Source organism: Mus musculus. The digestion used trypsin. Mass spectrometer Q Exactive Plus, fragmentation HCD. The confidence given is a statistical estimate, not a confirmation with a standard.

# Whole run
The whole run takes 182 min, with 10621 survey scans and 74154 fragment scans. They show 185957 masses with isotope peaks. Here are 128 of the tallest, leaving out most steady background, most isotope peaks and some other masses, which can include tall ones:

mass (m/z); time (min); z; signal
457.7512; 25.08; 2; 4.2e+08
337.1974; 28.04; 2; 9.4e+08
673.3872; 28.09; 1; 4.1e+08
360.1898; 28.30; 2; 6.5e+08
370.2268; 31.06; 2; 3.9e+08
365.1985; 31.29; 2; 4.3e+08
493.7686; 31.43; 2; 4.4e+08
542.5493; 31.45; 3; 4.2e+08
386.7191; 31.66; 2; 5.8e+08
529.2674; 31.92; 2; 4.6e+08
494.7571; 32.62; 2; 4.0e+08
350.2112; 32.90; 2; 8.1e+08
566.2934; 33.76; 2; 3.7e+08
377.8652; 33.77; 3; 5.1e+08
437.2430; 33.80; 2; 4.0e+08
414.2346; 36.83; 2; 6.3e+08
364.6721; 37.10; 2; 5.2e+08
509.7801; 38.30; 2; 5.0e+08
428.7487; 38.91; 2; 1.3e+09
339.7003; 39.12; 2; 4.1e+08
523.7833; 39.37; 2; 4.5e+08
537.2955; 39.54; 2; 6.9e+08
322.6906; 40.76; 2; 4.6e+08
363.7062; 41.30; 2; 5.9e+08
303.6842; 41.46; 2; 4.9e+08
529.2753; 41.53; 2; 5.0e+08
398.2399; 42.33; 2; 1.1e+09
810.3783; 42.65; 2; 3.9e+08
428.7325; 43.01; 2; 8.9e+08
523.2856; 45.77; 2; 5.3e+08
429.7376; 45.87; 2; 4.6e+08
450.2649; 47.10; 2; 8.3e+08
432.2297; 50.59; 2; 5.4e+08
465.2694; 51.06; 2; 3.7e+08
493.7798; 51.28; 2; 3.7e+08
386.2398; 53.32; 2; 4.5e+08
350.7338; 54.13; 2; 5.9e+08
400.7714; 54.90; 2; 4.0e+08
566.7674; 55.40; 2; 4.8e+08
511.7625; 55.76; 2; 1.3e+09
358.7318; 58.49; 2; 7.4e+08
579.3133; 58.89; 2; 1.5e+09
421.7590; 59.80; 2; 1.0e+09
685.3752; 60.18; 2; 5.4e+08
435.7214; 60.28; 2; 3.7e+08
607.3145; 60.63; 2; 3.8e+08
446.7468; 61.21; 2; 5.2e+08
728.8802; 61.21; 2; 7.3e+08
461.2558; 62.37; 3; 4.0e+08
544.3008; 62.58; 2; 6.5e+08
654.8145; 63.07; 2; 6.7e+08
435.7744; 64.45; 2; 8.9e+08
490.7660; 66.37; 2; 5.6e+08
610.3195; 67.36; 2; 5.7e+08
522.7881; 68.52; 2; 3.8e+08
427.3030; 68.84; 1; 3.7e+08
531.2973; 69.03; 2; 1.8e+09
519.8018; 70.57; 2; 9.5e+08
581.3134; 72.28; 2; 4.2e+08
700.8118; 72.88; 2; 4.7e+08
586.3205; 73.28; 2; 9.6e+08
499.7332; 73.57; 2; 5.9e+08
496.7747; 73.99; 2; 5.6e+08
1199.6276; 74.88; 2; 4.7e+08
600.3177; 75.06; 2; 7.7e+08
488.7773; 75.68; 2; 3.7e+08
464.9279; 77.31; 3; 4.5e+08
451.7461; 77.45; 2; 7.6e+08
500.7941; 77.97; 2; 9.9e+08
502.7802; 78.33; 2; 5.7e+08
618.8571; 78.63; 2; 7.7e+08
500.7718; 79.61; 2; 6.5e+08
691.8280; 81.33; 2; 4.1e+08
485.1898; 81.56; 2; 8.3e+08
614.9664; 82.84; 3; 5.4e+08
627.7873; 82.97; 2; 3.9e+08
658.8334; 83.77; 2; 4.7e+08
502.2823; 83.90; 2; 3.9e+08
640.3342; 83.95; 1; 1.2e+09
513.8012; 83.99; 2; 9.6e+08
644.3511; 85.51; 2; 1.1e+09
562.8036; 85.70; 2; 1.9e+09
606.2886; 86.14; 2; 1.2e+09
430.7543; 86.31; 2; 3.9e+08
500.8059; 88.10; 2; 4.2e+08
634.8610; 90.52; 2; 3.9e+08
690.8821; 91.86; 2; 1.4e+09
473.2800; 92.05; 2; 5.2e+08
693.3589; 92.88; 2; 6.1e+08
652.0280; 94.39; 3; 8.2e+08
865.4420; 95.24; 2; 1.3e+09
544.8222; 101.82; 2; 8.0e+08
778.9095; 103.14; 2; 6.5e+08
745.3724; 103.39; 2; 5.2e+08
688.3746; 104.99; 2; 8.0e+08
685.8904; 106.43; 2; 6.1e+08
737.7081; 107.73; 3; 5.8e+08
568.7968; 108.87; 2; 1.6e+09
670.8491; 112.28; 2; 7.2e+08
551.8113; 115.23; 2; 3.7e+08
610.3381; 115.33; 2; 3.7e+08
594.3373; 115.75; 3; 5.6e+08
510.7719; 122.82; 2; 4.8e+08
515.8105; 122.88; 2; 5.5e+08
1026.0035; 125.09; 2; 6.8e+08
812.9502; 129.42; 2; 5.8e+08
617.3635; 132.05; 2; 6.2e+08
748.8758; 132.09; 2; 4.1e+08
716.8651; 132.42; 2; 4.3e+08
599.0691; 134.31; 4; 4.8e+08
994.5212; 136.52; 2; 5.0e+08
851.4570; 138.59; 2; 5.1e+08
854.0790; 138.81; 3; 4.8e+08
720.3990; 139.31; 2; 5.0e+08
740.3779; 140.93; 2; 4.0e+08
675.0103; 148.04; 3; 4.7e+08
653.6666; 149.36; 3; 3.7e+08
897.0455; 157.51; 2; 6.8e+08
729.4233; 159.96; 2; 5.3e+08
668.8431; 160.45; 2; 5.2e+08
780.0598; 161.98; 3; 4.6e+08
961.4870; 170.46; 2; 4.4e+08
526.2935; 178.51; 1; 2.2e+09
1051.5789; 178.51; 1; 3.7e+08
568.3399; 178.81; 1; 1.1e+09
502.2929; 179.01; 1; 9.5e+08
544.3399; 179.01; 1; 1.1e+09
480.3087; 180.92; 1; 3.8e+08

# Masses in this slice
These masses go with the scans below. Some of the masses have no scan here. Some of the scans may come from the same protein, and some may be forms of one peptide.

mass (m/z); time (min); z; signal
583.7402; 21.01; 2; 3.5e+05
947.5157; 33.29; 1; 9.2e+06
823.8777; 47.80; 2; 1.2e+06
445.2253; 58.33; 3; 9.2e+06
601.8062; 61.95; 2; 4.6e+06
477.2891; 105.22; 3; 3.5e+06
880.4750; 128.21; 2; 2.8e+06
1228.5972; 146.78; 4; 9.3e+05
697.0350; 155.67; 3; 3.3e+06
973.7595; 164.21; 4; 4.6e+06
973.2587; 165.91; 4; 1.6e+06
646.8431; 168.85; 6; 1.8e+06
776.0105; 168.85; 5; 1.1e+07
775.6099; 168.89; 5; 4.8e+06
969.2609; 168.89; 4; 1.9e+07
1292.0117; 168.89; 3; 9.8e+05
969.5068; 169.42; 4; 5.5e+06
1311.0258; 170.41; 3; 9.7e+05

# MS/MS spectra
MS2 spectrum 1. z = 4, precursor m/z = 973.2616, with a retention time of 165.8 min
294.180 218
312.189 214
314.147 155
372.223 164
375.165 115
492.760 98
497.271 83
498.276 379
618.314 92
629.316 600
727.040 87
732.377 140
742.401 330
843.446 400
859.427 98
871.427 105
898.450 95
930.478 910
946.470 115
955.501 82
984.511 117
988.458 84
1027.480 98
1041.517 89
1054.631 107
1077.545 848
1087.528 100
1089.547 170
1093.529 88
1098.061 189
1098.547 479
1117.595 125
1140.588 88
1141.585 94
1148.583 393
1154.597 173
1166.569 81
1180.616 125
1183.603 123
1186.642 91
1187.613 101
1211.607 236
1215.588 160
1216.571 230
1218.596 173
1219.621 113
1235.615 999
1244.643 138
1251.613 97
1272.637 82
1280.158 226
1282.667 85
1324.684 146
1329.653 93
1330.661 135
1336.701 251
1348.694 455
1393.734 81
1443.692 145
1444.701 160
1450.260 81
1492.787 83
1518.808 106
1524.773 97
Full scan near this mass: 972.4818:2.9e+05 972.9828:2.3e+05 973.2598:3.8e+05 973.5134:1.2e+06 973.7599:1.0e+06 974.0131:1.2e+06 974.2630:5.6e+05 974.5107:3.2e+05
Peak assignments: [(1235.62, "y11"), (930.48, "y8"), (1077.55, "y9"), (629.32, "y5"), (1348.69, "y12"), (843.45, "y7"), (1148.58, "y10"), (498.28, "y4"), (742.40, "y6"), (1336.70, "y25^2"), (1280.16, "y24^2"), (294.18, "int. PLT-18"), (312.19, "int. PLT"), (314.15, "b3-18"), (1244.64, "y23^2"), (375.17, "int. NLM(ox)"), (1518.81, "y14"), (1087.53, "b10-18"), (618.31, "y11^2"), (497.27, "int. PLTAN"), (1450.26, "y27^2")]
Interpretation: FSPLTANLM(ox)NLLAENGRLGNTQGIISAFSTIMSVHR [very likely]

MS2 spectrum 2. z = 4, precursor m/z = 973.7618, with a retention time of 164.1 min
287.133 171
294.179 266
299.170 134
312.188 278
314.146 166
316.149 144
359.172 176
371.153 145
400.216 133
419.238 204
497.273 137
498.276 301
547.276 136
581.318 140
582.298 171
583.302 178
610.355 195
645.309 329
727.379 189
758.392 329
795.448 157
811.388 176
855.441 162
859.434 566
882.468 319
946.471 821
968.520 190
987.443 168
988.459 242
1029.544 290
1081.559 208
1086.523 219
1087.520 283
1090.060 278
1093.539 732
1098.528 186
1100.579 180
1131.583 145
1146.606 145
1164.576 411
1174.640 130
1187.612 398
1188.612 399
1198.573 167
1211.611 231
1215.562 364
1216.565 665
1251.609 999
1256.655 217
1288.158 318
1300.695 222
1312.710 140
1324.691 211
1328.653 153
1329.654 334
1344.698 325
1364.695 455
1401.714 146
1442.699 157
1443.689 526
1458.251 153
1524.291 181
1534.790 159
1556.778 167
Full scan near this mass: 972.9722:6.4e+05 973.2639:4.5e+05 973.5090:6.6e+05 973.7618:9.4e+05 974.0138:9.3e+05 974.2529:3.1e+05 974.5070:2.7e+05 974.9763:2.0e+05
Peak assignments: [(1251.61, "y11"), (946.47, "y8"), (1093.54, "y9"), (859.43, "y7"), (1364.70, "y12"), (1164.58, "y10"), (1188.61, "y11-64 M+1"), (1187.61, "y11-64"), (645.31, "y5"), (758.39, "y6"), (1344.70, "y25^2"), (882.47, "y16^2"), (1288.16, "y24^2"), (498.28, "y4"), (1029.54, "y9-64"), (312.19, "int. PLT"), (294.18, "int. PLT-18"), (1300.70, "y12-64"), (610.36, "int. PLTANL"), (1100.58, "y10-64"), (359.17, "int. NLM"), (287.13, "int. TAN"), (314.15, "b3-18"), (1534.79, "y14"), (795.45, "y7-64"), (1458.25, "y27^2"), (497.27, "int. PLTAN"), (547.28, "y9^2"), (299.17, "int. ANL"), (400.22, "int. LTAN")]
Interpretation: FSPLTANLMNLLAENGRLGNTQGIISAFSTIM(ox)SVHR via the M+2 peak [likely]

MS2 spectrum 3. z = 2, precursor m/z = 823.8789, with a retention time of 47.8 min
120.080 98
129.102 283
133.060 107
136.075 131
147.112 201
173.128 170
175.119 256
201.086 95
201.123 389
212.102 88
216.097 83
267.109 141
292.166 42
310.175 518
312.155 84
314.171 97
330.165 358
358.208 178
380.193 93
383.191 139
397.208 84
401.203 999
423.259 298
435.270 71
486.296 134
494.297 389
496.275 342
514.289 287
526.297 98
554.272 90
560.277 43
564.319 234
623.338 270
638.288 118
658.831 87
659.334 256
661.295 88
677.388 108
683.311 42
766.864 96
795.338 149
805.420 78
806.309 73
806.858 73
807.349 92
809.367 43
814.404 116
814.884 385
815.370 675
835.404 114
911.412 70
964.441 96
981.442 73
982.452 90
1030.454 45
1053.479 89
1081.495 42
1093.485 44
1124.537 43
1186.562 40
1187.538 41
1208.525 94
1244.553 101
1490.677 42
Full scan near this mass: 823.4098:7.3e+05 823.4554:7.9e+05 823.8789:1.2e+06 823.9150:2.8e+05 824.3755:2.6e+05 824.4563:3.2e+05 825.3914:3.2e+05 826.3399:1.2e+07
Peak assignments: [(815.37, "precursor-17^2"), (814.88, "precursor-18^2"), (175.12, "y1"), (795.34, "b7-17"), (835.40, "y7"), (1244.55, "b11"), (120.08, "immonium F"), (964.44, "y8"), (766.86, "y13^2"), (1208.53, "y10"), (554.27, "b5"), (661.30, "y5-18"), (212.10, "b2"), (1093.49, "y9"), (683.31, "b6")]
Interpretation: NPARDEEGVFENNR [near certain]

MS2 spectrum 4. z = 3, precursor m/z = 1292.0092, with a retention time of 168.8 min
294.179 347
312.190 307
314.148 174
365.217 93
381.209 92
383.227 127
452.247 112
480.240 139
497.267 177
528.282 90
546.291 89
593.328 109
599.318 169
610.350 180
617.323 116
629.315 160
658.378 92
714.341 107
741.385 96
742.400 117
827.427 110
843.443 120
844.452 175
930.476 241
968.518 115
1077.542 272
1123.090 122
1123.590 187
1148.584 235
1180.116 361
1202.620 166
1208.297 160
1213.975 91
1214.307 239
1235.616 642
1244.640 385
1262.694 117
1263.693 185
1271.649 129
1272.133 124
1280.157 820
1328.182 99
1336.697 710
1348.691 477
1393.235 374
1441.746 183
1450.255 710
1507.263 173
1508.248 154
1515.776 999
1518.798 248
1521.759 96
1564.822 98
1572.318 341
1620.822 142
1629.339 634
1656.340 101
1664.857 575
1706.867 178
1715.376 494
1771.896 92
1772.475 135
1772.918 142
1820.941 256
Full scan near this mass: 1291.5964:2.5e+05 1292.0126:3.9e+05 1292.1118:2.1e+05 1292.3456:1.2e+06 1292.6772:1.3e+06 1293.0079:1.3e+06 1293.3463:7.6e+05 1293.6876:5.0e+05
Against scan 1, the neutral mass is about 16.01 Da lighter. The peaks in common include scan 1's y10, y11, y12, y14, y23^2, y24^2, y25^2 and y27^2.
Peak assignments: [(1515.78, "b14"), (1280.16, "y24^2"), (1336.70, "y25^2"), (1450.26, "y27^2"), (1235.62, "y11"), (1629.34, "y30^2"), (1664.86, "y31^2"), (1715.38, "y32^2"), (1348.69, "y12"), (1244.64, "y23^2"), (1393.24, "y26^2"), (1180.12, "y22^2"), (294.18, "int. PLT-18"), (1572.32, "y29^2"), (312.19, "int. PLT"), (1077.54, "y9"), (1518.80, "y14"), (930.48, "y8"), (1214.31, "y34^3 M+1"), (1148.58, "y10"), (1123.59, "y21^2 M+1"), (1441.75, "y27-17^2"), (610.35, "int. PLTANL"), (1706.87, "y32-17^2"), (497.27, "int. PLTAN"), (844.45, "b8"), (314.15, "b3-18"), (1507.26, "b29-18^2"), (599.32, "b6-18"), (1202.62, "b11"), (629.32, "y5"), (1620.82, "y30-17^2"), (1772.92, "b34-18^2"), (1271.65, "y24-17^2"), (383.23, "int. PLTA"), (1123.09, "y21^2"), (843.44, "y7"), (742.40, "y6"), (617.32, "b6"), (827.43, "b8-17"), (714.34, "b7-17"), (1656.34, "y31-17^2"), (1328.18, "y25-17^2"), (1213.98, "y34^3"), (528.28, "b5-18"), (546.29, "b5")]
Interpretation: FSPLTANLMNLLAENGRLGNTQGIISAFSTIMSVHR [near certain]

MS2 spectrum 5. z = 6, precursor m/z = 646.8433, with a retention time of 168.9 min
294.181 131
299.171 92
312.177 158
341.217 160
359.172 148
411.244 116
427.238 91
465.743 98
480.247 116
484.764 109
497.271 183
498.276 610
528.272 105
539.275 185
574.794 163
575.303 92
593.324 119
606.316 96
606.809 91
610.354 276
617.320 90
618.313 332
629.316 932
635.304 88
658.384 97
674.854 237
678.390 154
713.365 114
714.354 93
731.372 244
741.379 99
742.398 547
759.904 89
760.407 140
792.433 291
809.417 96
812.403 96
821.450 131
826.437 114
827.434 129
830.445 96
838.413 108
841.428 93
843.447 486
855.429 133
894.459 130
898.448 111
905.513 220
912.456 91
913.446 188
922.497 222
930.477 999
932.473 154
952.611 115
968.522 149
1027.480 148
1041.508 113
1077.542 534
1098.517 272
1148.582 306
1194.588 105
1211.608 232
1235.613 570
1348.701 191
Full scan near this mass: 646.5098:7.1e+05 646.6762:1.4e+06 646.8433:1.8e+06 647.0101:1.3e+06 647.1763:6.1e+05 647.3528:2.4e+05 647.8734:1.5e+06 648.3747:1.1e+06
Peak assignments: [(930.48, "y8"), (629.32, "y5"), (498.28, "y4"), (1235.61, "y11"), (742.40, "y6"), (1077.54, "y9"), (843.45, "y7"), (618.31, "y11^2"), (1148.58, "y10"), (610.35, "int. PLTANL"), (731.37, "b7"), (674.85, "y12^2"), (1348.70, "y12"), (913.45, "y8-17"), (539.28, "y9^2"), (497.27, "int. PLTAN"), (574.79, "y10^2"), (341.22, "int. NLL"), (312.18, "y2"), (359.17, "int. NLM"), (760.41, "y14^2 M+1"), (827.43, "b8-18 M+1"), (411.24, "y3"), (713.37, "b7-18"), (826.44, "b8-18"), (465.74, "y8^2"), (299.17, "int. ANL"), (617.32, "b6"), (759.90, "y14^2")]
Interpretation: FSPLTANLMNLLAENGRLGNTQGIISAFSTIMSVHR via the M+2 peak [likely] or FSPLTANLMNLLAEN(deam)GRLGNTQGIISAFSTIMSVHR via the M+1 peak [long shot]
The extra dalton could be deamidation or an isotope peak.

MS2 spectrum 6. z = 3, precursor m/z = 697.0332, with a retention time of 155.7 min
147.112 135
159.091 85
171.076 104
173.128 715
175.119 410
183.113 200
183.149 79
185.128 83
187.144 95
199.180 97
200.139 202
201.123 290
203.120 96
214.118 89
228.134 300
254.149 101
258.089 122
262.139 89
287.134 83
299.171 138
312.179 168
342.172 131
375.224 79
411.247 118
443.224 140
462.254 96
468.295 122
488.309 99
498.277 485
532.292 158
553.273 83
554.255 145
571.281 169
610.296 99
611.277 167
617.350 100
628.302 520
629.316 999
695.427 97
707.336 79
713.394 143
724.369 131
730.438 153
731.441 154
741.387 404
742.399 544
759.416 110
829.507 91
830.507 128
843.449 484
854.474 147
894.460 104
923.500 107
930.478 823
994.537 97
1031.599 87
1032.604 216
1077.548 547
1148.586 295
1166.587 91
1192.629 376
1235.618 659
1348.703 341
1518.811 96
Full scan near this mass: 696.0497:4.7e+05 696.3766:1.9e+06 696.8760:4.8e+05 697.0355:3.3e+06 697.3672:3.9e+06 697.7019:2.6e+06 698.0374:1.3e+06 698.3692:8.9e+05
Compared with scan 4, the neutral mass is about 1784.93 Da lighter. Shared peaks include that scan's y6, y7, y8, y9, y10, y11, y12 and y14.
Peak assignments: [(629.32, "y5"), (930.48, "y8"), (173.13, "int. IS-28"), (1235.62, "y11"), (1077.55, "y9"), (742.40, "y6"), (628.30, "b6"), (498.28, "y4"), (843.45, "y7"), (175.12, "y1"), (741.39, "b7"), (1348.70, "y12"), (228.13, "b2"), (1148.59, "y10"), (201.12, "int. IS"), (200.14, "a2"), (183.11, "int. IS-18"), (571.28, "b5"), (312.18, "y2"), (611.28, "b6-17"), (854.47, "b8"), (554.26, "b5-17"), (713.39, "a7"), (443.22, "b4"), (299.17, "int. QGI"), (724.37, "b7-17"), (342.17, "b3"), (411.25, "y3"), (923.50, "b9-18"), (610.30, "b6-18"), (994.54, "b10-18"), (1518.81, "y14"), (287.13, "int. TQG"), (553.27, "b5-18")]
Interpretation: (cam)-LGNTQGIISAFSTIMSVHR [likely]

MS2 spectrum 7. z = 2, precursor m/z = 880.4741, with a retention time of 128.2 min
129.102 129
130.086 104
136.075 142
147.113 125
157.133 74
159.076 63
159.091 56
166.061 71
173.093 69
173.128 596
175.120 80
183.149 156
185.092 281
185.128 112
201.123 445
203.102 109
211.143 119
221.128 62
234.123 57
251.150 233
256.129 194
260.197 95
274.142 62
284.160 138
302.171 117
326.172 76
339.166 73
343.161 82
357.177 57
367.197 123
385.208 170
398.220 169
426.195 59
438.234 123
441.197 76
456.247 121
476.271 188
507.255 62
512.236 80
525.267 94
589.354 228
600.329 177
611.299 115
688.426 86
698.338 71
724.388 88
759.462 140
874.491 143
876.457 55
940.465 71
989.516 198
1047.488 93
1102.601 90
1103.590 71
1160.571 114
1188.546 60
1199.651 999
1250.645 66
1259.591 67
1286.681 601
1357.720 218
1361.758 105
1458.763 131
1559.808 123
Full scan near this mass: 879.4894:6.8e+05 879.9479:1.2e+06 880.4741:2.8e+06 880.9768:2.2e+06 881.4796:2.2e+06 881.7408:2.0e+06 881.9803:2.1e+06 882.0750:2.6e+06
Peak assignments: [(1199.65, "y11"), (1286.68, "y12"), (173.13, "a2"), (201.12, "b2"), (185.09, "int. SP"), (589.35, "y5"), (1357.72, "y13"), (989.52, "y9"), (256.13, "int. ASP"), (476.27, "y4"), (600.33, "y11^2"), (385.21, "b4-18"), (183.15, "int. PL-28"), (874.49, "y8"), (759.46, "y7"), (284.16, "b3-18"), (1458.76, "y14"), (129.10, "y1-18"), (147.11, "y1"), (1559.81, "y15"), (456.25, "b5-18"), (211.14, "int. PL"), (302.17, "b3"), (611.30, "int. PLDDAV"), (203.10, "int. TT"), (130.09, "y1-17"), (260.20, "y2"), (1102.60, "y10"), (688.43, "y6"), (512.24, "int. PLDDA"), (441.20, "int. PLDD"), (326.17, "int. PLD"), (173.09, "int. TA"), (159.08, "int. AS"), (274.14, "int. TTA"), (357.18, "int. TASP")]
Interpretation: TVTTASPLDDAVLSELK [near certain]

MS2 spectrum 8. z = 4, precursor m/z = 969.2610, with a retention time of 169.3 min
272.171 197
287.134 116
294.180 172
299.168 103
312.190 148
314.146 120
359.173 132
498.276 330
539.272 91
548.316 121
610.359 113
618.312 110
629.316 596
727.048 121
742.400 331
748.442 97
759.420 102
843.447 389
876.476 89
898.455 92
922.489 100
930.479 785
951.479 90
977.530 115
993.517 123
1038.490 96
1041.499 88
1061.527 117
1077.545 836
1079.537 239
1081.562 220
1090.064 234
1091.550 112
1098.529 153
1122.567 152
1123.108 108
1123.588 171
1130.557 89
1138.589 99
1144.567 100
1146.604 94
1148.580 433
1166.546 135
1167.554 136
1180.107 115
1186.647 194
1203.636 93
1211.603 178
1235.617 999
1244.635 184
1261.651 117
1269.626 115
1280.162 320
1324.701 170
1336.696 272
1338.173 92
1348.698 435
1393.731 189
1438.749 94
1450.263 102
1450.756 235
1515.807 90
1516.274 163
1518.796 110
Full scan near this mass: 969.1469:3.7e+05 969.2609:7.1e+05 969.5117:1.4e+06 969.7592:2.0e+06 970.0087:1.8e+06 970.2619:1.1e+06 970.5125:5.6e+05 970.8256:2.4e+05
Same neutral mass as scan 4, at another charge and at about the same time. The peaks in common include that scan's y11, y12, y14, y22^2, y23^2, y24^2, y25^2 and y27^2.
Peak assignments: [(1235.62, "y11"), (1077.55, "y9"), (930.48, "y8"), (629.32, "y5"), (1348.70, "y12"), (1148.58, "y10"), (843.45, "y7"), (742.40, "y6"), (498.28, "y4"), (1280.16, "y24^2"), (1336.70, "y25^2"), (1450.76, "y27^2 M+1"), (1244.64, "y23^2"), (294.18, "int. PLT-18"), (1516.27, "b29^2"), (312.19, "int. PLT"), (359.17, "int. NLM"), (314.15, "b3-18"), (287.13, "int. TAN"), (1180.11, "y22^2"), (1518.80, "y14"), (618.31, "y11^2"), (299.17, "int. ANL"), (1450.26, "y27^2"), (539.27, "y9^2"), (951.48, "y18-17^2")]
Interpretation: FSPLTANLMNLLAENGRLGNTQGIISAFSTIMSVHR [very likely]

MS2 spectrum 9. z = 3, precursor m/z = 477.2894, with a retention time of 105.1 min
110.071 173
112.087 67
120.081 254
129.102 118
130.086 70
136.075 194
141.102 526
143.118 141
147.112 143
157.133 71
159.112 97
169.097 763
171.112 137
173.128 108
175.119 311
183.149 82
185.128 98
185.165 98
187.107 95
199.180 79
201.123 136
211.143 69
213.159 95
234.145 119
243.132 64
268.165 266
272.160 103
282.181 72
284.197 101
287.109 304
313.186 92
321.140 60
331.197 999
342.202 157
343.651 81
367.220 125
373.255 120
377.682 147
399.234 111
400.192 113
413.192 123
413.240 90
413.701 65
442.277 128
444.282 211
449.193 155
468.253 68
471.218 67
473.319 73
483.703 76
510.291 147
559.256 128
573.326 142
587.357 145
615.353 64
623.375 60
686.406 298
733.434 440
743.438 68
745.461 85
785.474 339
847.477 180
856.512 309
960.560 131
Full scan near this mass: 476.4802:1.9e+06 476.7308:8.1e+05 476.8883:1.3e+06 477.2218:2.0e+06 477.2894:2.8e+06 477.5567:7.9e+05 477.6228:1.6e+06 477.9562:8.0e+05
Peak assignments: [(169.10, "b2-18"), (733.43, "y5"), (175.12, "y1"), (136.08, "immonium Y"), (847.48, "y6"), (960.56, "y7"), (367.22, "y5^2"), (272.16, "int. SLA"), (284.20, "int. LAV"), (159.11, "a2"), (187.11, "b2"), (473.32, "y3"), (282.18, "b3-18"), (112.09, "immonium R-17")]
Interpretation: VSLAVLNPYIK(cam)R [likely]

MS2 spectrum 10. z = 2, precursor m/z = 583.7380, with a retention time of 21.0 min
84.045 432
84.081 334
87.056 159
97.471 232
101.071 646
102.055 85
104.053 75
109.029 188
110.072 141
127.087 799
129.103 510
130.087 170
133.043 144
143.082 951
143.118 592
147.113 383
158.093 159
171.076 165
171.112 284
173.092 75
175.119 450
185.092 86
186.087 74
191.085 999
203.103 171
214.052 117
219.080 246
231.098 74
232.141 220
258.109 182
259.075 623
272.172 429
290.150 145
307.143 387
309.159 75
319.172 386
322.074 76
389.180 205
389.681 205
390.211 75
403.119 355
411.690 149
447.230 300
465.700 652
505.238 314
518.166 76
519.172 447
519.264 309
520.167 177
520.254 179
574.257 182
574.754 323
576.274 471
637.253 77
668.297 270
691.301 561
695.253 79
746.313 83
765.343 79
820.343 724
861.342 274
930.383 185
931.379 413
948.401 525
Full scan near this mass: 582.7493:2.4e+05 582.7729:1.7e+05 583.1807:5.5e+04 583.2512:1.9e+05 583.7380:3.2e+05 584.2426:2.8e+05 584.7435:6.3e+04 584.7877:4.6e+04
Peak assignments: [(191.09, "a2"), (820.34, "y7"), (465.70, "y8-18^2"), (101.07, "immonium Q"), (691.30, "y6"), (948.40, "y8"), (576.27, "y5"), (175.12, "y1"), (84.05, "immonium E-18"), (931.38, "y8-17"), (319.17, "y3"), (447.23, "y4"), (219.08, "b2"), (232.14, "y2"), (930.38, "y8-18"), (158.09, "y1-17"), (102.06, "immonium E"), (104.05, "immonium M")]
Interpretation: SMQEDEQSGR [near certain]

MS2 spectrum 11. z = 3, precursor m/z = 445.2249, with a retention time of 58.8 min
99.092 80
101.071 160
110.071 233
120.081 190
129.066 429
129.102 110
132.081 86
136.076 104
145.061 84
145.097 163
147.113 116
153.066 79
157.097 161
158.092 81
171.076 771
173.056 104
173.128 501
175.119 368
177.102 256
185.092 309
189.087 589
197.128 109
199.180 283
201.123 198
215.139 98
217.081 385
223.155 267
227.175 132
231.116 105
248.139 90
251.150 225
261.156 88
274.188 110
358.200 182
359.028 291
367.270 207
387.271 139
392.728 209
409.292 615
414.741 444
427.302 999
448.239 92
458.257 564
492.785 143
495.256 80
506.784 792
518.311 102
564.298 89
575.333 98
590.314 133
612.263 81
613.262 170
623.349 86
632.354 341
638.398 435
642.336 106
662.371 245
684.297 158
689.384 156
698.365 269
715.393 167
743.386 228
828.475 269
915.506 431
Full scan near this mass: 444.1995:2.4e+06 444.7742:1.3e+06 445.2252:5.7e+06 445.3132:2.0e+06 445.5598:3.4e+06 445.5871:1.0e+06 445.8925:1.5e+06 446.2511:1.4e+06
Peak assignments: [(189.09, "a2"), (217.08, "b2"), (175.12, "y1"), (632.35, "y6"), (684.30, "b6-18"), (387.27, "y3"), (274.19, "y2"), (518.31, "y4"), (575.33, "y5"), (158.09, "y1-17")]
Interpretation: TDPSIM(cam)GGMIVR [long shot] or (cam)-TDPSIMGGMIVR [long shot] or TDPSIMGGM(cam)IVR [long shot]
These differ only in where the modification sits.

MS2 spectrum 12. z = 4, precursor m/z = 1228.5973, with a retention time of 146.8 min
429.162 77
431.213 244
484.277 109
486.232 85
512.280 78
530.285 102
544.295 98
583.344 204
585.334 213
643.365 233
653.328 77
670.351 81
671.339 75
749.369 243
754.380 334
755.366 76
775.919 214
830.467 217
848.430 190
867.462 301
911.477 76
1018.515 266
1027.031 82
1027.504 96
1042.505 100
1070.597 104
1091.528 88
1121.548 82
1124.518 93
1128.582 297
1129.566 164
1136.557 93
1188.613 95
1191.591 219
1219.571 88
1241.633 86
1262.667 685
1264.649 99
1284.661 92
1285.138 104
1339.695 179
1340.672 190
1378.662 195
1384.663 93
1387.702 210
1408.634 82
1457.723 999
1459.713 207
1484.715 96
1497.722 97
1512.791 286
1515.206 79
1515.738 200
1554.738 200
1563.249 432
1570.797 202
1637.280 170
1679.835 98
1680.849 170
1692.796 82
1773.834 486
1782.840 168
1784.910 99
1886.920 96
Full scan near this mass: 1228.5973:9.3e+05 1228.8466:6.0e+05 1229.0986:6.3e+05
Peak assignments: nothing assigned
Interpretation: unassigned

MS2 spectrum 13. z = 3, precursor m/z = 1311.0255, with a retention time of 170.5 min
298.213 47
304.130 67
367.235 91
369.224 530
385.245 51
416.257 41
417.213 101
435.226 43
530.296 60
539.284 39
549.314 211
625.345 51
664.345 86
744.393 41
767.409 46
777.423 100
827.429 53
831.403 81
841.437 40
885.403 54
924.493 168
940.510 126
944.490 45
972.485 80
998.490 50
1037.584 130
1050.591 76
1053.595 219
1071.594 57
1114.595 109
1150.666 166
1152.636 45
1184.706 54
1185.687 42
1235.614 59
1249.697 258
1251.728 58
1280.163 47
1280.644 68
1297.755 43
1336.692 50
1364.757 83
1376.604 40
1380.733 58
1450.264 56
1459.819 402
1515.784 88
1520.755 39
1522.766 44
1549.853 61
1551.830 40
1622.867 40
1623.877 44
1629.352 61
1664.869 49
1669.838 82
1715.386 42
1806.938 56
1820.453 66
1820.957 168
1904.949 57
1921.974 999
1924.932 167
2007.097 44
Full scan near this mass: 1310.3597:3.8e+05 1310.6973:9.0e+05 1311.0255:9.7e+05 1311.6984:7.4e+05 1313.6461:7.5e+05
Peak assignments: [(1820.96, "y34^2 M+1"), (1114.60, "y21-17^2"), (1515.78, "y28^2"), (1669.84, "b15-17"), (1820.45, "y34^2"), (1629.35, "y30^2"), (1235.61, "y11"), (1450.26, "y27^2"), (1336.69, "y25^2"), (1664.87, "y31^2"), (1280.16, "y24^2"), (1715.39, "y32^2"), (539.28, "y9^2")]
Interpretation: (cam)-FSPLTANLMNLLAENGRLGNTQGIISAFSTIMSVHR [long shot]

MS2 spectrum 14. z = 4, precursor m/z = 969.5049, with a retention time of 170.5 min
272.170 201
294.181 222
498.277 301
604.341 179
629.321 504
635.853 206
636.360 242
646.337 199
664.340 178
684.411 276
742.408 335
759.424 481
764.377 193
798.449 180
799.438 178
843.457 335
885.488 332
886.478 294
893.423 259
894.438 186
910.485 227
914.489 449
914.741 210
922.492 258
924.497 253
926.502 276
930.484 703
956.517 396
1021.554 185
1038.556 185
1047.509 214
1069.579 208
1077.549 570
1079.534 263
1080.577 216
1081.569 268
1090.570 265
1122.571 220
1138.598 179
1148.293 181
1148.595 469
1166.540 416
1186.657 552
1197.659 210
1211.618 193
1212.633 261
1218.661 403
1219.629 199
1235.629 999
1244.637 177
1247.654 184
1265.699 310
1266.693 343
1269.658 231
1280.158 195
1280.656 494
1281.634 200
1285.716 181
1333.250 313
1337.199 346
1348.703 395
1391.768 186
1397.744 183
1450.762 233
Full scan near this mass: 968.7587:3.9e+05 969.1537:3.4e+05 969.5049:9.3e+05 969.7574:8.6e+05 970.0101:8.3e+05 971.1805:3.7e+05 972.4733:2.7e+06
Compared with scan 8, the neutral mass is about 0.98 Da heavier. Shared peaks include scan 8's y5, y6, y7, y8, y9, y10, y11 and y12. Shifted by that mass, divided by the ion's charge: that scan's y24^2 to 1280.66, y25^2 to 1337.20, y27^2 to 1450.76.
Peak assignments: [(1235.63, "y11"), (930.48, "y8"), (1077.55, "y9"), (629.32, "y5"), (1280.66, "y24^2"), (1148.60, "y10"), (1348.70, "y12"), (1337.20, "y25^2"), (742.41, "y6"), (843.46, "y7"), (498.28, "y4"), (922.49, "y17-18^2"), (1450.76, "y27^2")]
Interpretation: FSPLTANLMNLLAEN(deam)GRLGNTQGIISAFSTIMSVHR [toss-up] or FSPLTANLMNLLAENGRLGN(deam)TQGIISAFSTIMSVHR [long shot] or FSPLTANLMNLLAENGRLGNTQ(deam)GIISAFSTIMSVHR [long shot] or FSPLTANLMN(deam)LLAENGRLGNTQGIISAFSTIMSVHR [long shot]
These differ only in where the modification sits.

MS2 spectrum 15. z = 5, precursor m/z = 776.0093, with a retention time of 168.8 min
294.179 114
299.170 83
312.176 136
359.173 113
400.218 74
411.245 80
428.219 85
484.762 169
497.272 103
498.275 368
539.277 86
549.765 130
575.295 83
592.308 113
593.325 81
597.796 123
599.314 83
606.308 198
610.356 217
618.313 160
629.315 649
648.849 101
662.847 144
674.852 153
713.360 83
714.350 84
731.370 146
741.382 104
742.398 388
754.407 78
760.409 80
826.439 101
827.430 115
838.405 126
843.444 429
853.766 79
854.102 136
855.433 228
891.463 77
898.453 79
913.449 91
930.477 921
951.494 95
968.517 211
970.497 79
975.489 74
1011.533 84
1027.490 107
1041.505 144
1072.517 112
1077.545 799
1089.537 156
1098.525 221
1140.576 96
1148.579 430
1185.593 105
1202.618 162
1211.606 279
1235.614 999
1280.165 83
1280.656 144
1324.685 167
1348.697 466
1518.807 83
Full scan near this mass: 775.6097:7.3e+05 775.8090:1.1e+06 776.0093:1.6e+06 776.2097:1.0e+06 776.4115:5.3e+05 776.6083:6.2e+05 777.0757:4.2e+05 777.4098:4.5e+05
Peak assignments: [(1235.61, "y11"), (930.48, "y8"), (1077.55, "y9"), (629.32, "y5"), (1348.70, "y12"), (1148.58, "y10"), (843.44, "y7"), (742.40, "y6"), (498.28, "y4"), (610.36, "int. PLTANL"), (1202.62, "b11"), (618.31, "y11^2"), (1089.54, "b10"), (674.85, "y12^2"), (731.37, "b7"), (1280.66, "y24^2 M+1"), (312.18, "y2"), (854.10, "y24^3 M+1"), (827.43, "b8-17"), (359.17, "int. NLM"), (1072.52, "b10-17"), (1185.59, "b11-17"), (497.27, "int. PLTAN"), (826.44, "b8-18"), (913.45, "y8-17"), (539.28, "y9^2"), (714.35, "b7-17"), (1518.81, "y14"), (1280.17, "y24^2"), (599.31, "b6-18"), (713.36, "b7-18"), (299.17, "int. ANL"), (411.25, "y3"), (853.77, "y24^3"), (891.46, "y25^3"), (400.22, "int. LTAN"), (975.49, "b9")]
Interpretation: FSPLTANLMNLLAENGRLGNTQGIISAFSTIMSVHR via the M+2 peak [toss-up] or FSPLTANLMNLLAEN(deam)GRLGNTQGIISAFSTIMSVHR via the M+1 peak [long shot] or FSPLTANLMNLLAENGRLGN(deam)TQGIISAFSTIMSVHR via the M+1 peak [long shot]
The extra dalton could be deamidation or an isotope peak.

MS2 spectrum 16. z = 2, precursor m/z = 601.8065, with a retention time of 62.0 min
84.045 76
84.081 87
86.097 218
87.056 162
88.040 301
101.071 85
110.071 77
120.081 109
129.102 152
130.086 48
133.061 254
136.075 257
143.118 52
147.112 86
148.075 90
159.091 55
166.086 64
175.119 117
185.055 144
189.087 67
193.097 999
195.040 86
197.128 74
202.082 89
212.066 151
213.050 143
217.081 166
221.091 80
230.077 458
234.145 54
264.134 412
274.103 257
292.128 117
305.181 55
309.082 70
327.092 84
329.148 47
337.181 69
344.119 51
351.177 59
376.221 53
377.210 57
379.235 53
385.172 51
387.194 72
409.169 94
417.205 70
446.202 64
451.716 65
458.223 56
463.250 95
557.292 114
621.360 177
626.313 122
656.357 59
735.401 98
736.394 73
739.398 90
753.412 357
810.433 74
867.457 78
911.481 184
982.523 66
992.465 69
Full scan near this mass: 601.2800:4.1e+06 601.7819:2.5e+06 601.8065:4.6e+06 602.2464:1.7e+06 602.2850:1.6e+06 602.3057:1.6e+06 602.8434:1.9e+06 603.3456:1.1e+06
Peak assignments: [(193.10, "a1"), (264.13, "a2"), (136.08, "immonium Y"), (86.10, "immonium L/I"), (911.48, "y9"), (129.10, "y1-18"), (626.31, "y6"), (292.13, "b2"), (463.25, "y5"), (739.40, "y7"), (84.08, "immonium K-17"), (147.11, "y1"), (221.09, "b1"), (810.43, "y8"), (982.52, "y10"), (446.20, "b4-18"), (305.18, "y3"), (234.15, "y2"), (376.22, "y4"), (130.09, "y1-17")]
Interpretation: (cam)-YATALYSAASK [very likely]

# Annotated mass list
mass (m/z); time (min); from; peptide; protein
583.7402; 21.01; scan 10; SMQEDEQSGR; Sec22b
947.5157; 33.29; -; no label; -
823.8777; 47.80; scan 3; NPARDEEGVFENNR; Frrs1l
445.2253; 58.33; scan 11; TDPSIM(cam)GGMIVR (only a guess); Atp5po, if the peptide is right
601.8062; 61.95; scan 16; (cam)-YATALYSAASK; Atp5po
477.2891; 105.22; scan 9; VSLAVLNPYIK(cam)R (uncertain); Atp5po, if the peptide is right
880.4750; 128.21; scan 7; TVTTASPLDDAVLSELK; Atp5po
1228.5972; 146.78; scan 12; no label; -
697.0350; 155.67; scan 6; (cam)-LGNTQGIISAFSTIMSVHR (uncertain); Atp5po, if the peptide is right
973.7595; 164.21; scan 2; FSPLTANLMNLLAENGRLGNTQGIISAFSTIM(ox)SVHR via the M+2 peak (uncertain); Atp5po, if the peptide is right
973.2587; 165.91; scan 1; FSPLTANLM(ox)NLLAENGRLGNTQGIISAFSTIMSVHR; Atp5po
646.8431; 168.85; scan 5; FSPLTANLMNLLAENGRLGNTQGIISAFSTIMSVHR via the M+2 peak (uncertain); Atp5po, if the peptide is right
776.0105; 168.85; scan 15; FSPLTANLMNLLAENGRLGNTQGIISAFSTIMSVHR via the M+2 peak (uncertain); Atp5po
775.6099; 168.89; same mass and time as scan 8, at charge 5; FSPLTANLMNLLAENGRLGNTQGIISAFSTIMSVHR; Atp5po
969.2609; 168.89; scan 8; FSPLTANLMNLLAENGRLGNTQGIISAFSTIMSVHR; Atp5po
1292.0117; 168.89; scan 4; FSPLTANLMNLLAENGRLGNTQGIISAFSTIMSVHR; Atp5po
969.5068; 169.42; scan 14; FSPLTANLMNLLAEN(deam)GRLGNTQGIISAFSTIMSVHR (site uncertain); Atp5po
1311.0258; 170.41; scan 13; (cam)-FSPLTANLMNLLAENGRLGNTQGIISAFSTIMSVHR (only a guess); Atp5po, if the peptide is right

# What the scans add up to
- Scans 1, 4, 7, 8, 14, 15 and 16: 3 peptides of ATP synthase peripheral stalk subunit OSCP, mitochondrial (Atp5po, Q9DB20). These scans cover residues 41-51, 101-136 and 142-158 of its 213 residues. Scans 2, 5, 6, 9, 11 and 13 may belong here too.